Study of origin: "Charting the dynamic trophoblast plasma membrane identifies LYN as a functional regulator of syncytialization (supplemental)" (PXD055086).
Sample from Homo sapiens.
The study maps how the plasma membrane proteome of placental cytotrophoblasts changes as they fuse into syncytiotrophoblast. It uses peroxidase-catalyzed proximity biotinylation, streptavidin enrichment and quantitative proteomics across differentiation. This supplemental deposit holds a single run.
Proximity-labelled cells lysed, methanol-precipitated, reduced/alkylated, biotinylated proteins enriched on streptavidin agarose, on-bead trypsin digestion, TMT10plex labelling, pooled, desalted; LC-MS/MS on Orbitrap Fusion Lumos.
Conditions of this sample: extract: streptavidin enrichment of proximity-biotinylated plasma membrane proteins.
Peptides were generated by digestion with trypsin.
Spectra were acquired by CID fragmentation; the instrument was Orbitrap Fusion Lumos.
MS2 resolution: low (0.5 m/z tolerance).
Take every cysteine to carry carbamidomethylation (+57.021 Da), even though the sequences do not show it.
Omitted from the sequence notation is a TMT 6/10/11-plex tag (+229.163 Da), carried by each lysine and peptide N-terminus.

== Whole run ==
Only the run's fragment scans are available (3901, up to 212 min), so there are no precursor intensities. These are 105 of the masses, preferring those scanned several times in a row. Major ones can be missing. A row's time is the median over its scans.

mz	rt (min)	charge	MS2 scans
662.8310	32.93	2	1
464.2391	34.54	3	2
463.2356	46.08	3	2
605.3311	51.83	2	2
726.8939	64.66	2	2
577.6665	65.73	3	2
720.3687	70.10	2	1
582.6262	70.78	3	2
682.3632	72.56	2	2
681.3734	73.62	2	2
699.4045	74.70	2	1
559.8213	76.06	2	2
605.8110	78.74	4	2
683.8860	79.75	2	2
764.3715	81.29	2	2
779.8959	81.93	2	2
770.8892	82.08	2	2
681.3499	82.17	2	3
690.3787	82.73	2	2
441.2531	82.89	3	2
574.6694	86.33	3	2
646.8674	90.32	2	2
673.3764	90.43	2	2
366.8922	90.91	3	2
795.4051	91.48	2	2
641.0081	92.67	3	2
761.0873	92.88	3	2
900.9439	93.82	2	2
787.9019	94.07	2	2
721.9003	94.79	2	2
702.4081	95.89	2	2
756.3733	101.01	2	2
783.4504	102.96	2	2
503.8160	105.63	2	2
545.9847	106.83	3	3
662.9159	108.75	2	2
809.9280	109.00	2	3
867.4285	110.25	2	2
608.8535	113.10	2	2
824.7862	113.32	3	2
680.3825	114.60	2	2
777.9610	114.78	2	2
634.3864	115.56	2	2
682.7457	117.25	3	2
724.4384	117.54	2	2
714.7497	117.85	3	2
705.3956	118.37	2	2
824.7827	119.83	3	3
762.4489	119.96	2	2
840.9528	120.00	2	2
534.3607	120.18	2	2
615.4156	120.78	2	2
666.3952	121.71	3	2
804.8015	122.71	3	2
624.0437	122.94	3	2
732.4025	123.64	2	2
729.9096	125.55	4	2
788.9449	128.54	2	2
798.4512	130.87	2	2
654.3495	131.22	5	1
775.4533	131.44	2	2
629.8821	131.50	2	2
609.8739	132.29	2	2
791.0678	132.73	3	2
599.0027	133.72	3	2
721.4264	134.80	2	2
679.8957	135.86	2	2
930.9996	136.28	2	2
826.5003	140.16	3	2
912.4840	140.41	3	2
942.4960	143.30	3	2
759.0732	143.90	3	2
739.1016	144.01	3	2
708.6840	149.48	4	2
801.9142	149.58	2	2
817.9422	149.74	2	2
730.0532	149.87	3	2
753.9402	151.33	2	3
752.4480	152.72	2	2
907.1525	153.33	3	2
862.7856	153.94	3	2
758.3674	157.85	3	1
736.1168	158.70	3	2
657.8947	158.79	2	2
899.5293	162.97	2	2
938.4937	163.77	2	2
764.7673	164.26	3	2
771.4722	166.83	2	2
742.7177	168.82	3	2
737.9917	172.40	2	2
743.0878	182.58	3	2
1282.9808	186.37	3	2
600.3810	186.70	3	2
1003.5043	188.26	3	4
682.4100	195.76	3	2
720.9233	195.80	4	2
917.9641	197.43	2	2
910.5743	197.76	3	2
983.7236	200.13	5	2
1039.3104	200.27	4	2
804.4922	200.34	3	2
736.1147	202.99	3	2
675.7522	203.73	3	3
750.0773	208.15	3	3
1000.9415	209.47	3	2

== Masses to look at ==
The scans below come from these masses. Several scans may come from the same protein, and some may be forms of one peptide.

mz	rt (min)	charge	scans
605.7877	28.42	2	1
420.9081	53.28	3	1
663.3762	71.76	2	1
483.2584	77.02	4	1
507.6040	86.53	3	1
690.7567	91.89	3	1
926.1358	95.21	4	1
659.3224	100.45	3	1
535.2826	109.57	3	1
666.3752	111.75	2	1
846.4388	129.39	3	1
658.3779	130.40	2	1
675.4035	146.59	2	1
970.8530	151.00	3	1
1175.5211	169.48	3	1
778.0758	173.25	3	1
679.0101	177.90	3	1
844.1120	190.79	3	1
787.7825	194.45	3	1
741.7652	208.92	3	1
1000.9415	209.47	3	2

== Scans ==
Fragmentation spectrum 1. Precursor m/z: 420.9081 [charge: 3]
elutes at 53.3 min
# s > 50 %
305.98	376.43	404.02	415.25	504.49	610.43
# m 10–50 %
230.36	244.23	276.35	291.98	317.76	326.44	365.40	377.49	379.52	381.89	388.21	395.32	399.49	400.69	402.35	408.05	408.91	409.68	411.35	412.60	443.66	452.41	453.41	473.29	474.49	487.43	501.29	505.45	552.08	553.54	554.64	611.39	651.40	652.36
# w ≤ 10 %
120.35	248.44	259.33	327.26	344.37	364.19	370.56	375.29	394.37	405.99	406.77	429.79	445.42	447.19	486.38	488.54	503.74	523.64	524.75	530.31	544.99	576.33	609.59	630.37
Putative peptide: LPGIFDDVR
Match probability: 25%
Runners-up: GDTSFFK at M+1 [5%]
From: Bone morphogenetic protein 8A (BMP8A, Q7Z5Y6), if the peptide is right
Fragment ions (first sequence): y4 504.49; y5 651.40; y5++ 326.44; y7++ 411.35; b4 610.43; b4++ 305.98; b5++ 379.52; prec-H2O+++ 415.25; y4 isotope 505.45; b4 isotope 611.39; y5 isotope 652.36

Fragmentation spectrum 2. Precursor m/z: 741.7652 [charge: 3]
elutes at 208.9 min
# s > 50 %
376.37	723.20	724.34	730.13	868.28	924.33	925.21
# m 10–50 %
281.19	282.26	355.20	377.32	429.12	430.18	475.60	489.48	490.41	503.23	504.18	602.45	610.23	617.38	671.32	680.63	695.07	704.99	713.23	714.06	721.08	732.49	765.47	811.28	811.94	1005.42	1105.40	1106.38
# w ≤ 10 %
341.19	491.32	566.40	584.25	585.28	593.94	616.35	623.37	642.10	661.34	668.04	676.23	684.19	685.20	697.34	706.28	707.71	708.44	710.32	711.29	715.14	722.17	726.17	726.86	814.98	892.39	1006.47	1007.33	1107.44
Putative peptide: FTDVAEIPAWVYLLK
Match probability: 99%
From: Volume-regulated anion channel subunit LRRC8D (LRRC8D, Q7L1W4)
Fragment ions: y1 376.37; y2 489.48; y3 602.45; y4 765.47; y8++ 610.23; y14++ 924.33; b6 892.39; b7++ 503.23; b10++ 680.63; b11++ 730.13; b13++ 868.28; b11-H2O++ 721.08; y2 isotope 490.41

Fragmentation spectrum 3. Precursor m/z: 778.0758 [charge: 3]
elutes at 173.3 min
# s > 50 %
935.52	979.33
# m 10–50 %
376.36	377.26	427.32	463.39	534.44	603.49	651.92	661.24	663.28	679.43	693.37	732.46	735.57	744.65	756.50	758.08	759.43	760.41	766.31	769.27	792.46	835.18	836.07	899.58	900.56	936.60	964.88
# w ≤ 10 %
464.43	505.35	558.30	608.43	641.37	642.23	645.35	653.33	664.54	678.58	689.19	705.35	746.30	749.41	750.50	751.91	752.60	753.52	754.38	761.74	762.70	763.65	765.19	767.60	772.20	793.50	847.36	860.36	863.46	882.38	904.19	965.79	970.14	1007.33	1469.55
Putative peptide: M[Oxidation]LLEQFSFDIAEEASK
Match probability: 99%
From: Disintegrin and metalloproteinase domain-containing protein 17 (ADAM17, P78536)
Fragment ions: y1 376.36; y2 463.39; y3 534.44; y5 792.46; y6 863.46; b3 603.49; b4 732.46; b10++ 735.57; b14++ 935.52; b15++ 979.33; y4-H2O 645.35; y10++ or y4 663.28; prec-H2O+++ 772.20; y2 isotope 464.43

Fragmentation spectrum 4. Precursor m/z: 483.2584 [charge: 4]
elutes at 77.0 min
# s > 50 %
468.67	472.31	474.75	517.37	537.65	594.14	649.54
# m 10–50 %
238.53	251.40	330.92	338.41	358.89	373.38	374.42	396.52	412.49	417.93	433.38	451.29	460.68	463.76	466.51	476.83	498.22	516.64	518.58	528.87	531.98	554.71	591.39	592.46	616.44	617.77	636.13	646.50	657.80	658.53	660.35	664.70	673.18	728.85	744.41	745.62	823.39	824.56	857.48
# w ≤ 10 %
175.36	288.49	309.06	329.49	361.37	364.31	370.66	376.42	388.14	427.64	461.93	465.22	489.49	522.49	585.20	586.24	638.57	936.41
Putative peptide: ASEVQLHLYGQHYR
Match probability: 99%
From: Ectonucleoside triphosphate diphosphohydrolase 2 (ENTPD2, Q9Y5L3)
Fragment ions: y1 175.36; y2 338.41; y5 660.35; y5++ 330.92; y6 823.39; y6++ 412.49; y7 936.41; y7++ 468.67; y8++ 537.65; y8+++ 358.89; y9++ 594.14; y9+++ 396.52; y10++ 657.80; y11+++ 472.31; b2 388.14; b3 517.37; b4 616.44; b5 744.41; b6 857.48; b7++ 498.22; b8++ 554.71; b9++ 636.13; b10++ 664.70; b11++ 728.85; b12+++ 531.98; b13+++ or y4-NH3 586.24

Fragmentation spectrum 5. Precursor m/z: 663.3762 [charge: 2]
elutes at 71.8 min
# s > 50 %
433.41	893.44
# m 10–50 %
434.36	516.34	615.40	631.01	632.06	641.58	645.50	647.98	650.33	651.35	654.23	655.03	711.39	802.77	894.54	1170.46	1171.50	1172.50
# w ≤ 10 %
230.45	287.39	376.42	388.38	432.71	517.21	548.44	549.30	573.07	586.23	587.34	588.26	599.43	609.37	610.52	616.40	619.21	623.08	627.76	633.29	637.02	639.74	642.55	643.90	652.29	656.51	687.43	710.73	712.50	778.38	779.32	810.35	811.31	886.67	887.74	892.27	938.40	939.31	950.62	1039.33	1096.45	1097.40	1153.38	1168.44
Putative peptide: GTQVYDGK
Match probability: 99%
From: Receptor tyrosine-protein kinase erbB-3 (ERBB3, P21860)
Fragment ions: y1 376.42; y2 433.41; y3 548.44; y4 711.39; y5 810.35; b2 388.38; b3 516.34; b4 615.40; b5 778.38; b6 893.44; b7 950.62; prec-H2O++ 654.23; y2 isotope 434.36; b3 isotope 517.21; y3 isotope 549.30; b4 isotope 616.40; y4 isotope 712.50; b5 isotope 779.32; y5 isotope 811.31; b6 isotope 894.54

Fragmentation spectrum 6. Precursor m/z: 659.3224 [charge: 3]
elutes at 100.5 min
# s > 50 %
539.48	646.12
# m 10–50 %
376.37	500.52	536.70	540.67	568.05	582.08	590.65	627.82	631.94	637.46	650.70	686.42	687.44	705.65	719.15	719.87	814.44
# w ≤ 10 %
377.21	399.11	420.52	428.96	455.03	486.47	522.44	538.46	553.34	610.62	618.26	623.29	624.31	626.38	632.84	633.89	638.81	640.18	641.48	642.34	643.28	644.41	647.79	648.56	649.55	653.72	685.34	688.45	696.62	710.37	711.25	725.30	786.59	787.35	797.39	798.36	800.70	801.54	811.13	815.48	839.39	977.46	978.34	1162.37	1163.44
Putative peptide: WHGDNCYQFYK
Match probability: 99%
From: C-type lectin domain family 1 member A (CLEC1A, Q8NC01)
Fragment ions: y1 376.37; y2 539.48; y3 686.42; y4 814.44; y5 977.46; y7++ 626.38; b2 553.34; b4 725.30; b5 839.39; b6++ 500.52; b7++ 582.08; b8++ 646.12; b9++ 719.15; prec-H2O+++ 653.72; y1 isotope 377.21; y2 isotope 540.67; y3 isotope 687.44; y4 isotope 815.48; y5 isotope 978.34

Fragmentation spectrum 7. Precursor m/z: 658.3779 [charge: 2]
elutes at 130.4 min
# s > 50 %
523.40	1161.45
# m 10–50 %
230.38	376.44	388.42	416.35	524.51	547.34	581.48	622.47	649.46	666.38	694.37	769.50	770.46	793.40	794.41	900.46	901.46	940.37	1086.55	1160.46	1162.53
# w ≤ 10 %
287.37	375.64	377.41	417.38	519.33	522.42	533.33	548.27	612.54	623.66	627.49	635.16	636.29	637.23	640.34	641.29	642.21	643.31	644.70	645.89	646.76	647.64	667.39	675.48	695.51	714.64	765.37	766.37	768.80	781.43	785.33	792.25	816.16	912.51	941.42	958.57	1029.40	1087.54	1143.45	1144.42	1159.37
Putative peptide: GEMFVFK
Match probability: 99%
From: Matrix metalloproteinase-14 (MMP14, P50281) (or a close relative)
Fragment ions: y1 376.44; y2 523.40; y3 622.47; y4 769.50; y5 900.46; b1 287.37; b2 416.35; b3 547.34; b4 694.37; b5 793.40; b6 940.37; a2 388.42; a3 519.33; a4 666.38; a6 912.51; prec-H2O++ 649.46; y1 isotope 377.41; b2 isotope 417.38; y2 isotope 524.51; b3 isotope 548.27; y3 isotope 623.66; b4 isotope 695.51; y4 isotope 770.46; b5 isotope 794.41; y5 isotope 901.46; b6 isotope 941.42

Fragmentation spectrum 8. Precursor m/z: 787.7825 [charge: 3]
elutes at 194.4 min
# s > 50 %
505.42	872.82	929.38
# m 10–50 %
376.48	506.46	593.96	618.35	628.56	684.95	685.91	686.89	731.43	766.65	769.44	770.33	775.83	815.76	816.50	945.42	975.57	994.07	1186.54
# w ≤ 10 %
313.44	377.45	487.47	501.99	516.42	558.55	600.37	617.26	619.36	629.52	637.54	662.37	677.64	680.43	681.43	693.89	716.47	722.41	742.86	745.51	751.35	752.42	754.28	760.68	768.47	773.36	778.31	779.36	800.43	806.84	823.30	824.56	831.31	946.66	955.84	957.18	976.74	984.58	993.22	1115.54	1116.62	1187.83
Putative peptide: EMLQTLGLASIDELIEK
Match probability: 99%
From: Glycine dehydrogenase (decarboxylating), mitochondrial (GLDC, P23378)
Fragment ions: y1 376.48; y2 505.42; y3 618.35; y6 975.57; y10++ 680.43; b6 945.42; b8 1115.54; b8++ 558.55; b9 1186.54; b9++ 593.96; b10++ 637.54; b11++ 693.89; b12++ 751.35; b14++ 872.82; b15++ 929.38; y3-H2O 600.37; b10-H2O++ 628.56; b11-H2O++ 684.95; y4 or b4 731.43; b13++ or y13++ 815.76; y1 isotope 377.45; y2 isotope 506.46; y3 isotope 619.36; y6 isotope 976.74; b8 isotope 1116.62

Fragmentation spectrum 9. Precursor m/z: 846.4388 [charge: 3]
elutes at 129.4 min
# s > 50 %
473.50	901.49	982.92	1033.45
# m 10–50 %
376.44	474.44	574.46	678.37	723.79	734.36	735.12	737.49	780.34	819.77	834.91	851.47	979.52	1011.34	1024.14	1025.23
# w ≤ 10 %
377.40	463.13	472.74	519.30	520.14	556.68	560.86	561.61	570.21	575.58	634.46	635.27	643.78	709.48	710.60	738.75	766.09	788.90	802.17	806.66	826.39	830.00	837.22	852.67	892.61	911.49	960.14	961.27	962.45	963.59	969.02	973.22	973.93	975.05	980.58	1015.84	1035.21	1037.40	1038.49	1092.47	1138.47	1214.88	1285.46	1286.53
Putative peptide: WQHNEITFCIQNYTPK
Match probability: 99%
From: Matrix metalloproteinase-14 (MMP14, P50281)
Fragment ions: y1 376.44; y2 473.50; y3 574.46; y4 737.49; y5 851.47; y6 979.52; b6 1037.40; b9++ 723.79; b10++ 780.34; b13++ 982.92; b14++ 1033.45; b11-H2O++ 834.91; b14-H2O++ 1024.14; y1 isotope 377.40; y2 isotope 474.44; y3 isotope 575.58; y5 isotope 852.67; y6 isotope 980.58; b6 isotope 1038.49

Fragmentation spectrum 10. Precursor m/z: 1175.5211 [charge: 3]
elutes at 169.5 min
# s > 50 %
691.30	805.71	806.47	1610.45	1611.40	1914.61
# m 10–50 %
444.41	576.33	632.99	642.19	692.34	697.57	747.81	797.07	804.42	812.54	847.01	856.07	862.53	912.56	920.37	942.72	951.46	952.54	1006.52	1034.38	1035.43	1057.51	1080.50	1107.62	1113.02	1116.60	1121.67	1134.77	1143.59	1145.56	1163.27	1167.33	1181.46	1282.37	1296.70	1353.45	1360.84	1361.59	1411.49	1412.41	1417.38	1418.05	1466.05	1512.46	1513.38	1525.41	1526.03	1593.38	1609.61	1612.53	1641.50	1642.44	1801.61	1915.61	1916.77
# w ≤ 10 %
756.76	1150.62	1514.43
Putative peptide: LVSDCTEFTETECLPCGESEFLDTWNR
Match probability: 99%
From: Tumor necrosis factor receptor superfamily member 5 (CD40, P25942)
Fragment ions: y4 576.33; y5 691.30; y7 951.46; y8 1080.50; y9 1167.33; y10 1296.70; y11 1353.45; y12 1513.38; y13 1610.45; y13++ 805.71; y14++ 862.53; y15++ 942.72; y17++ 1057.51; y18++ 1121.67; b7 1034.38; b8 1181.46; b9 1282.37; b10 1411.49; b11 1512.46; b12 1641.50; b13 1801.61; b14 1914.61; b15++ 1006.52; b22++ 1418.05; b24++ 1526.03; y18-H2O++ 1113.02; b23-H2O++ 1466.05; b25-H2O++ 1609.61; y6 or b5 804.42; y22++ or b21++ 1360.84; y5 isotope 692.34; y7 isotope 952.54; b7 isotope 1035.43; b10 isotope 1412.41; y12 isotope 1514.43; y13 isotope 1611.40; b12 isotope 1642.44; b14 isotope 1915.61

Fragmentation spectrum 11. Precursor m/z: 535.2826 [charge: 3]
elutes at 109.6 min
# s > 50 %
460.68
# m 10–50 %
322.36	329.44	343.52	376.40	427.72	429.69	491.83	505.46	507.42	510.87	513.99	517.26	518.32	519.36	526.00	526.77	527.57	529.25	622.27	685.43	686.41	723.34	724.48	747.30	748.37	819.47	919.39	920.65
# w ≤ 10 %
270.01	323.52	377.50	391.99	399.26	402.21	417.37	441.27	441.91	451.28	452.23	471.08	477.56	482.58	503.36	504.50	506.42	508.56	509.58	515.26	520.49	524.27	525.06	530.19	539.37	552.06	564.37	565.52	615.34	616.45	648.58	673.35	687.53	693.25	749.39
Putative peptide: GHGGFPVTNFWR
Match probability: 99%
From: Chorion-specific transcription factor GCMa (GCM1, Q9NP62)
Fragment ions: y4 622.27; y5 723.34; y7 919.39; y7++ 460.68; b5 685.43; b5++ 343.52; b7++ 441.27; b8++ 491.83; b5 isotope 686.41

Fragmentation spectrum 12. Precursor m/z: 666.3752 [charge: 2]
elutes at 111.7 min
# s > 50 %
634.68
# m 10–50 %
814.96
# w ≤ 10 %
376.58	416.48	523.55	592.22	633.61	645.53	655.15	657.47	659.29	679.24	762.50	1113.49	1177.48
Putative peptide: GEM[Oxidation]FVFK
Match probability: 90%
From: Matrix metalloproteinase-14 (MMP14, P50281) (or a close relative)
Fragment ions: y2 523.55; prec-H2O++ 657.47

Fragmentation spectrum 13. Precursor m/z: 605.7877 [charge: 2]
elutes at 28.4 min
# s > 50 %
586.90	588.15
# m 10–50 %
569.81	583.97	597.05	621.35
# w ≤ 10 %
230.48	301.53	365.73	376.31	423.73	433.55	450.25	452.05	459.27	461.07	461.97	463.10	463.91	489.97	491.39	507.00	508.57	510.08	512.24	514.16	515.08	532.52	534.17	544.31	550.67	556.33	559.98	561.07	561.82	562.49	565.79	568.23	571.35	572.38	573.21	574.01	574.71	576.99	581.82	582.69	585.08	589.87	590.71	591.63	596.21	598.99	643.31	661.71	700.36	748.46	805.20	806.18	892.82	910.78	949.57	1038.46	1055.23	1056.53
Putative peptide: ACEGTGSGSR
Match probability: 90%
From: Receptor tyrosine-protein kinase erbB-3 (ERBB3, P21860)
Fragment ions: y7 621.35; b5 748.46; b8 949.57; a3 562.49; prec-H2O++ 597.05

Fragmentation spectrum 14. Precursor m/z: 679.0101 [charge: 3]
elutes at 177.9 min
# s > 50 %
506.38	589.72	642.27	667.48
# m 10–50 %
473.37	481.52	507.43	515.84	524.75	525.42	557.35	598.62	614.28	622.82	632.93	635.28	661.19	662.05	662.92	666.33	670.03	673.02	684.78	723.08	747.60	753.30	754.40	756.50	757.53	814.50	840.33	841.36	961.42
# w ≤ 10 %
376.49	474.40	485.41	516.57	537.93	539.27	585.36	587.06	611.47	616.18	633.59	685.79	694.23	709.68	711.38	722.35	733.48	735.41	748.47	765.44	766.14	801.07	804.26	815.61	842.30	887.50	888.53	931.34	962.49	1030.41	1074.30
Putative peptide: DLVSGLFSFSSCPFSR
Match probability: 99%
From: Ectonucleoside triphosphate diphosphohydrolase 2 (ENTPD2, Q9Y5L3)
Fragment ions: y4 506.38; y5 666.33; y6 753.30; y7 840.33; y9++ 537.93; y10++ 611.47; y11++ 667.48; b3 557.35; b6 814.50; b7 961.42; b8++ 524.75; b9++ 598.62; b10++ 642.27; b12++ 765.44; b14++ 887.50; y6-H2O 735.41; y8-H2O++ 485.41; b8-H2O++ 515.84; b10-H2O++ 632.93; b12-H2O++ 756.50; prec-H2O+++ 673.02; y4 isotope 507.43; b6 isotope 815.61; y7 isotope 841.36; b7 isotope 962.49

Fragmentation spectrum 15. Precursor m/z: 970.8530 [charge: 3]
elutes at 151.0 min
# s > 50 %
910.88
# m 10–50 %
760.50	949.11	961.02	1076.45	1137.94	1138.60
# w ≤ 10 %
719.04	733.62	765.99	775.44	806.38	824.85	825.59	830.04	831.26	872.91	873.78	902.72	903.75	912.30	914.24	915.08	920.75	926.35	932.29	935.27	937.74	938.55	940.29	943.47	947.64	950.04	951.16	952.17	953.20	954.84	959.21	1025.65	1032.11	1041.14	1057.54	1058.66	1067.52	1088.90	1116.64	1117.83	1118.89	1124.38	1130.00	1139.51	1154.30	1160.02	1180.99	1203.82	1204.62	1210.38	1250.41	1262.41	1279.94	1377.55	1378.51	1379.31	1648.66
Putative peptide: VIPDDLAQQNLIVSNTEAPGDDK
Match probability: 60%
From: Desmocollin-2 (DSC2, Q02487), if the peptide is right
Fragment ions: y5 760.50; y6 831.26; y10 1262.41; b11++ 719.04; b13 1648.66; b18++ 1076.45

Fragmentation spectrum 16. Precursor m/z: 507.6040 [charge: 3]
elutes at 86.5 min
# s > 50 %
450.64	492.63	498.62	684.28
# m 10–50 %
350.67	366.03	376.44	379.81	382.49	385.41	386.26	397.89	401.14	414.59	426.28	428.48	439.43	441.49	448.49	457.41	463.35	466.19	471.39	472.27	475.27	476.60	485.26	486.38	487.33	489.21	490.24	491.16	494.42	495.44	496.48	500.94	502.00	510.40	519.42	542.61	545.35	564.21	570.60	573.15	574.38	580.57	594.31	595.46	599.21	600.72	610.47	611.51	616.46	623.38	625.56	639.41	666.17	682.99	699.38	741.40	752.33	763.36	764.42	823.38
Putative peptide: GRPAFPFSCPR
Match probability: 98%
From: Frizzled-7 (FZD7, O75084)
Fragment ions: y4 519.42; y5 666.17; y6 763.36; y6++ 382.49; y8++ 491.16; b5++ 379.81; b6++ 428.48; b8++ 545.35; b9++ 625.56; y6 isotope 764.42

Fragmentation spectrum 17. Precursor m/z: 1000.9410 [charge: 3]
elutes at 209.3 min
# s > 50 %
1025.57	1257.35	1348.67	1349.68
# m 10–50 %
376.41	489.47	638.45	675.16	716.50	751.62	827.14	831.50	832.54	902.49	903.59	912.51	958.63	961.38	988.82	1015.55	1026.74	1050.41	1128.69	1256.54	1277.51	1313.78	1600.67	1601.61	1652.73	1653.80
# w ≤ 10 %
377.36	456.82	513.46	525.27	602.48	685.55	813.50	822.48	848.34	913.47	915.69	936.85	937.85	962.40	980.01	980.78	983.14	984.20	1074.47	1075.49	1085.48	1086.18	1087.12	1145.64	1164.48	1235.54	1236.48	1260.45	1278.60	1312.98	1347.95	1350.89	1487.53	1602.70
Putative peptide: GIEGVQVIPLIPGAGEIIIADNIIK
Match probability: 99%
From: ATP-binding cassette sub-family D member 3 (ABCD3, P28288)
Fragment ions: y1 376.41; y2 489.47; y3 602.48; y4 716.50; y5 831.50; y6 902.49; y7 1015.55; y8 1128.69; y14++ 827.14; y17++ 988.82; b5 685.55; b7 912.51; b7++ 456.82; b8 1025.57; b8++ 513.46; b11 1348.67; b19++ 1050.41; b23++ 1256.54; b6 or y5-H2O 813.50; y1 isotope 377.36; y5 isotope 832.54; y6 isotope 903.59; b7 isotope 913.47; b8 isotope 1026.74; b11 isotope 1349.68

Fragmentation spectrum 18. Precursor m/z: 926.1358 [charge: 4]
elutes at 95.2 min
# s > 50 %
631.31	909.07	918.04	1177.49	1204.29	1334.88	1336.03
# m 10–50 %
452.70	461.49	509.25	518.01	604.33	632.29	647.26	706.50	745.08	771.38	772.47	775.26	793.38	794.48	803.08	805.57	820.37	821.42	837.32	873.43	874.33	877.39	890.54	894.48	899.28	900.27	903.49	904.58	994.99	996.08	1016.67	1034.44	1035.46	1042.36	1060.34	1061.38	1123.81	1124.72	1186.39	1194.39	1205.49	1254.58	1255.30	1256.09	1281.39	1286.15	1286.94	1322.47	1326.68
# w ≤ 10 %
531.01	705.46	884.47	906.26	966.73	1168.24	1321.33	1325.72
Putative peptide: GTSETDTICTCEEGWHCTSEACESCVLHR
Match probability: 99%
From: Tumor necrosis factor receptor superfamily member 5 (CD40, P25942)
Fragment ions: y6 771.38; y8 1060.34; y14++ 873.43; y15++ 966.73; y16++ 994.99; y18++ 1123.81; y19++ 1204.29; y20++ 1254.58; y21++ 1334.88; b4 604.33; b5 705.46; b6 820.37; b8 1034.44; b9 1194.39; b20++ 1286.15; b21++ 1321.33; y8-H2O 1042.36; y6 isotope 772.47; b6 isotope 821.42; b8 isotope 1035.46; y8 isotope 1061.38

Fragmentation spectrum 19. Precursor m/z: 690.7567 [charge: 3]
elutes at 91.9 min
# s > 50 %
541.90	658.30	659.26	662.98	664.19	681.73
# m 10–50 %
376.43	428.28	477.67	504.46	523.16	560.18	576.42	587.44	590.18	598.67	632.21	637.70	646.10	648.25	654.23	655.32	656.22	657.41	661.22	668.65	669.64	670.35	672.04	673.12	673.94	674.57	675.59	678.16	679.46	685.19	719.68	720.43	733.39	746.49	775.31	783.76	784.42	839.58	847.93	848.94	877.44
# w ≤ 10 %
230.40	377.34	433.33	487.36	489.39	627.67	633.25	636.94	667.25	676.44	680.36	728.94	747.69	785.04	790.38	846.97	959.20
Putative peptide: KPAVVELENQQK
Match probability: 99%
From: Adhesion G protein-coupled receptor A3 (ADGRA3, Q8IWK6)
Fragment ions: y1 376.43; y2 504.46; y4 746.49; y9++ 658.30; b1 587.44; b5++ 477.67; b6++ 541.90; b7++ 598.67; b8++ 662.98; b9++ 720.43; b10++ 784.42; y2-NH3 487.36; prec-H2O+++ 685.19; y1 isotope 377.34; y4 isotope 747.69

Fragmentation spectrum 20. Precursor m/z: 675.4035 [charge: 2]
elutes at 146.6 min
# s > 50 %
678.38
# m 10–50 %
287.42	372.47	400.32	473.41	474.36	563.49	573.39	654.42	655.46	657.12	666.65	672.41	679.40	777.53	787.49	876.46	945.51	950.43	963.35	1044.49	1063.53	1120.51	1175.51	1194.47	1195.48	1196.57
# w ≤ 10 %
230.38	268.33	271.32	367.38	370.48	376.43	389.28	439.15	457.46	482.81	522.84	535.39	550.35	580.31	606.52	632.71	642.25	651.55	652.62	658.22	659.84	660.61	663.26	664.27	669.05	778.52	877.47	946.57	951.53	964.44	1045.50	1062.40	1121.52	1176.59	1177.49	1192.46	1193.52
Putative peptide: GLYDVVSVLR
Match probability: 99%
From: ICOS ligand (ICOSLG, O75144)
Fragment ions: y5 573.39; y6 672.41; y7 787.49; y8 950.43; y9 1063.53; b2 400.32; b3 563.49; b4 678.38; b5 777.53; b6 876.46; b7 963.35; b8 1062.40; b9 1175.51; y6-H2O 654.42; y6-NH3 655.46; b7-H2O 945.51; b8-H2O 1044.49; a3 535.39; y5++ or b1 287.42; prec-H2O++ 666.65; b4 isotope 679.40; b5 isotope 778.52; b6 isotope 877.47; b7-H2O isotope 946.57; y8 isotope 951.53; b7 isotope 964.44; b9 isotope 1176.59

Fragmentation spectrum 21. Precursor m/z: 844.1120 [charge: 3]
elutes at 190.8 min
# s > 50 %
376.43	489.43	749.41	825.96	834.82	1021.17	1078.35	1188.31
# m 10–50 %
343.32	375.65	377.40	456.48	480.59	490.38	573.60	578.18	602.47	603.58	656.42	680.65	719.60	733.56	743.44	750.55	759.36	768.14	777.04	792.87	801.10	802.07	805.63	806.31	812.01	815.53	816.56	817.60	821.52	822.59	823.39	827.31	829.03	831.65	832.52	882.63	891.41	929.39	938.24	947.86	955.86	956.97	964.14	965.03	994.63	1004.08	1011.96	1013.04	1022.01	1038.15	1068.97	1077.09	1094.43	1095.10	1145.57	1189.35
Putative peptide: SQPPDGAWGEGQNMLMILK
Match probability: 90%
From: Amyloid-beta A4 precursor protein-binding family B member 3 (APBB3, O95704)
Fragment ions: y1 376.43; y2 489.43; y3 602.47; y4 733.56; b7 882.63; b11++ 656.42; b16++ 965.03; b18++ 1078.35; y1 isotope 377.40; y2 isotope 490.38; y3 isotope 603.58

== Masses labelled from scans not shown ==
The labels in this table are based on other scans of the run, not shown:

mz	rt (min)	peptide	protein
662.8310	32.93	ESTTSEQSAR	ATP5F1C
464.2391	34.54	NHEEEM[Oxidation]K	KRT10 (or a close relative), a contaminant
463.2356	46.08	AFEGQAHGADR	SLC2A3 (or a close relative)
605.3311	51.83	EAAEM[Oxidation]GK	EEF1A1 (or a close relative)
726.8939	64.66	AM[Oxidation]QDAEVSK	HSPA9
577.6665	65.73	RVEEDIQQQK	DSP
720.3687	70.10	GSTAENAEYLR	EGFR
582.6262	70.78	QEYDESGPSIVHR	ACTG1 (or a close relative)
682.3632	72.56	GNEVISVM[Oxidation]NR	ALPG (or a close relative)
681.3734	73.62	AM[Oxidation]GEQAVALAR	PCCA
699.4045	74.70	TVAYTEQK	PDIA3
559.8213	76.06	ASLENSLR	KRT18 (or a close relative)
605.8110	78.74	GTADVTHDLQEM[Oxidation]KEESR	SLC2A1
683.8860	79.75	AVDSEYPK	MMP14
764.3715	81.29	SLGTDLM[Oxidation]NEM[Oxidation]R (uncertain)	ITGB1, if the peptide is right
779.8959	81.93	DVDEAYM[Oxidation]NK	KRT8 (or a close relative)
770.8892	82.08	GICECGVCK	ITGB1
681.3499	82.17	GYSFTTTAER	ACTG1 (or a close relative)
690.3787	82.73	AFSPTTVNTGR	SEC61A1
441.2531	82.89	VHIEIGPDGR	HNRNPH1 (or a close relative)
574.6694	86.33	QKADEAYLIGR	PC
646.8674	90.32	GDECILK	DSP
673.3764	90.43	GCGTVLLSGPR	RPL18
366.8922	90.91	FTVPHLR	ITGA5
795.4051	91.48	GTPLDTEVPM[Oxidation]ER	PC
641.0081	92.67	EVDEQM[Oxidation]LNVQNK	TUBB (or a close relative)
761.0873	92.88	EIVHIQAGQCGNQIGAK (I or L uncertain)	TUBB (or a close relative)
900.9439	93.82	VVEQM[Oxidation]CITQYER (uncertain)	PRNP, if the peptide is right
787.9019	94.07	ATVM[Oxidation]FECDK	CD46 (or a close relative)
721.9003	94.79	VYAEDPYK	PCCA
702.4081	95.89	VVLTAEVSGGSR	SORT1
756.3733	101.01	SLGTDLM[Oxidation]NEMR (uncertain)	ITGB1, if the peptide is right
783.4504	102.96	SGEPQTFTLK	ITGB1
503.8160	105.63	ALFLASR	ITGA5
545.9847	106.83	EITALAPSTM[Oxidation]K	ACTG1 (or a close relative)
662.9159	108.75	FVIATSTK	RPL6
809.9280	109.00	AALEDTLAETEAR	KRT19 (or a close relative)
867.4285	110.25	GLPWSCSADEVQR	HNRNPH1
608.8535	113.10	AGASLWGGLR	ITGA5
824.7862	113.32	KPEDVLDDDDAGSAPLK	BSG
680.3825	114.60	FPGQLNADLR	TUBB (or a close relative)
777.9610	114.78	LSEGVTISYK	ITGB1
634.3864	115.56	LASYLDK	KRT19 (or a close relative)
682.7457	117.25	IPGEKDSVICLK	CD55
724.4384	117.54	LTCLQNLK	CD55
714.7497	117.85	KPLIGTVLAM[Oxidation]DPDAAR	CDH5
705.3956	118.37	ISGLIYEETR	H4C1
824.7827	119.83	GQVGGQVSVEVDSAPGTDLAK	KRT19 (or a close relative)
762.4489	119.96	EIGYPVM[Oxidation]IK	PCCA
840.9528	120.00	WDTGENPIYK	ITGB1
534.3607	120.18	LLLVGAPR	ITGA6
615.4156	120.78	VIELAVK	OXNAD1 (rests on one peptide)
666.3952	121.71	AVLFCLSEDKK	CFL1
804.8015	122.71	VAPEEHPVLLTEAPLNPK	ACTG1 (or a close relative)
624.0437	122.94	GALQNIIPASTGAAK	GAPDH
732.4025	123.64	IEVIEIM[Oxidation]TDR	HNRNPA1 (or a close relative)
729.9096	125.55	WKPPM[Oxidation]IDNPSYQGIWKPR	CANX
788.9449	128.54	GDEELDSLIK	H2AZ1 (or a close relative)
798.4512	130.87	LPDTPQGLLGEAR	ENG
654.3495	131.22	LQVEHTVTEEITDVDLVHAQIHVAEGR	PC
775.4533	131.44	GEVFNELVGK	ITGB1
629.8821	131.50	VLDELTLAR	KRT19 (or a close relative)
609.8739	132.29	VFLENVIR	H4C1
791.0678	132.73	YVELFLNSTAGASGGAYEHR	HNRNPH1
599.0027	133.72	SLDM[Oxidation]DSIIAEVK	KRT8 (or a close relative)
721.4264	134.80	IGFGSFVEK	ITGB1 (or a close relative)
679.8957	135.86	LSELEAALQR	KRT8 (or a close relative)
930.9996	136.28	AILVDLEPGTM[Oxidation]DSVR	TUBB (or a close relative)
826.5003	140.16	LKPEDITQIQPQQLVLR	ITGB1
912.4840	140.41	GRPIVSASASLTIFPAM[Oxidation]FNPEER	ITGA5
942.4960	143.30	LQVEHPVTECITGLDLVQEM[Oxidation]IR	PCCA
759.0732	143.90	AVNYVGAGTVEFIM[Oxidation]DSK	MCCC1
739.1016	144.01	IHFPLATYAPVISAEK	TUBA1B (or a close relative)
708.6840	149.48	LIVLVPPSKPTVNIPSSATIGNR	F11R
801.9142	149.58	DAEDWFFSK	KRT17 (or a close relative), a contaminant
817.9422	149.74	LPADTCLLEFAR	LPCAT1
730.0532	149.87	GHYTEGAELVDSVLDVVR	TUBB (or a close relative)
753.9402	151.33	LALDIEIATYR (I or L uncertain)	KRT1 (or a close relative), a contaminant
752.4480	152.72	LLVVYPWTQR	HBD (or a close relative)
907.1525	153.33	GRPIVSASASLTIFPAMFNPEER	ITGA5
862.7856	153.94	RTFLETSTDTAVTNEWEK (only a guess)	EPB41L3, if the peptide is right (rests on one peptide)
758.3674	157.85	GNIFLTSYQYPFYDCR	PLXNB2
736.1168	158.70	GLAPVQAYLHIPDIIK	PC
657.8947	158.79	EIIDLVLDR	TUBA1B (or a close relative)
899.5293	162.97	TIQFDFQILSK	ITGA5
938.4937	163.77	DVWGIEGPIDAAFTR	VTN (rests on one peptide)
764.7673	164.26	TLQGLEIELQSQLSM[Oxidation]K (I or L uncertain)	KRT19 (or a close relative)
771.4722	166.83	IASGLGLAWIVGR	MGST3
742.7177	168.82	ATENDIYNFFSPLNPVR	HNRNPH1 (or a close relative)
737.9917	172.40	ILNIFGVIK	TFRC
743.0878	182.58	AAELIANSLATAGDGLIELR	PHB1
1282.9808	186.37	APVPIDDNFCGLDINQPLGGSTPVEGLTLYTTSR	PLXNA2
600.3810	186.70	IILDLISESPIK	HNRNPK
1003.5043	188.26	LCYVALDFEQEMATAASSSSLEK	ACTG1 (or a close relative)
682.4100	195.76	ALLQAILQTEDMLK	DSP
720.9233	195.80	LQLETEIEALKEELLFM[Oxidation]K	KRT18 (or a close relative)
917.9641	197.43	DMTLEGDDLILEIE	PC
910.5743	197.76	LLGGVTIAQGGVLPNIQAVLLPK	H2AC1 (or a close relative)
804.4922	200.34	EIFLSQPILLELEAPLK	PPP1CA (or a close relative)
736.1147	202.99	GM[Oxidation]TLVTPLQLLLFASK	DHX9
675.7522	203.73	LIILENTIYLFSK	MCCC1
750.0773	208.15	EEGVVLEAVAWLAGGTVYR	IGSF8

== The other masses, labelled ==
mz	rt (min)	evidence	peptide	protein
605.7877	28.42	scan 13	ACEGTGSGSR	ERBB3
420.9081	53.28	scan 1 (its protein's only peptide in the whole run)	LPGIFDDVR (only a guess)	BMP8A, if the peptide is right (rests on one peptide)
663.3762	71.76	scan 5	GTQVYDGK	ERBB3
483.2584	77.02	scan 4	ASEVQLHLYGQHYR	ENTPD2
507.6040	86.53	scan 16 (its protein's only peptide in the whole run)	GRPAFPFSCPR	FZD7 (rests on one peptide)
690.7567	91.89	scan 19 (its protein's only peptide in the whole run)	KPAVVELENQQK	ADGRA3 (rests on one peptide)
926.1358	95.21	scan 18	GTSETDTICTCEEGWHCTSEACESCVLHR	CD40
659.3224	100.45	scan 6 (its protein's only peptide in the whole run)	WHGDNCYQFYK	CLEC1A (rests on one peptide)
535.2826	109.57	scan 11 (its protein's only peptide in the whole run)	GHGGFPVTNFWR	GCM1 (rests on one peptide)
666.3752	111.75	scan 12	GEM[Oxidation]FVFK	MMP14 (or a close relative)
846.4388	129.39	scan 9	WQHNEITFCIQNYTPK	MMP14
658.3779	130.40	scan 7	GEMFVFK	MMP14 (or a close relative)
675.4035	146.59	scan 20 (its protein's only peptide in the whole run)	GLYDVVSVLR	ICOSLG (rests on one peptide)
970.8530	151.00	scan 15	VIPDDLAQQNLIVSNTEAPGDDK (uncertain)	DSC2, if the peptide is right
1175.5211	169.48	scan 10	LVSDCTEFTETECLPCGESEFLDTWNR	CD40
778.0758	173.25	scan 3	M[Oxidation]LLEQFSFDIAEEASK	ADAM17
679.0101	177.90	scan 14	DLVSGLFSFSSCPFSR	ENTPD2
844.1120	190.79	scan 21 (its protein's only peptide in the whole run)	SQPPDGAWGEGQNMLMILK	APBB3 (rests on one peptide)
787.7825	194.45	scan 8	EMLQTLGLASIDELIEK	GLDC
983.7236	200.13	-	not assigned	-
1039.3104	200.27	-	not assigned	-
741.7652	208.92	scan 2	FTDVAEIPAWVYLLK	LRRC8D
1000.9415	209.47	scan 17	GIEGVQVIPLIPGAGEIIIADNIIK	ABCD3

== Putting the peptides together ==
- Scans 4 and 14: 2 peptides of Ectonucleoside triphosphate diphosphohydrolase 2 (ENTPD2, Q9Y5L3). These scans cover residues 221-234 and 312-327 of its 495 residues.
- Scans 5 and 13: 2 peptides of Receptor tyrosine-protein kinase erbB-3 (ERBB3, P21860). These scans cover residues 107-114 and 330-339 of its 1342 residues.
- Scans 7, 9 and 12: 2 peptides of Matrix metalloproteinase-14 (MMP14, P50281). These scans cover residues 119-134 and 331-337 of its 582 residues. 1 of the peptides could also come from a close relative.
- Scans 10 and 18: 2 peptides of Tumor necrosis factor receptor superfamily member 5 (CD40, P25942). These scans cover residues 47-73 and 95-123 of its 277 residues.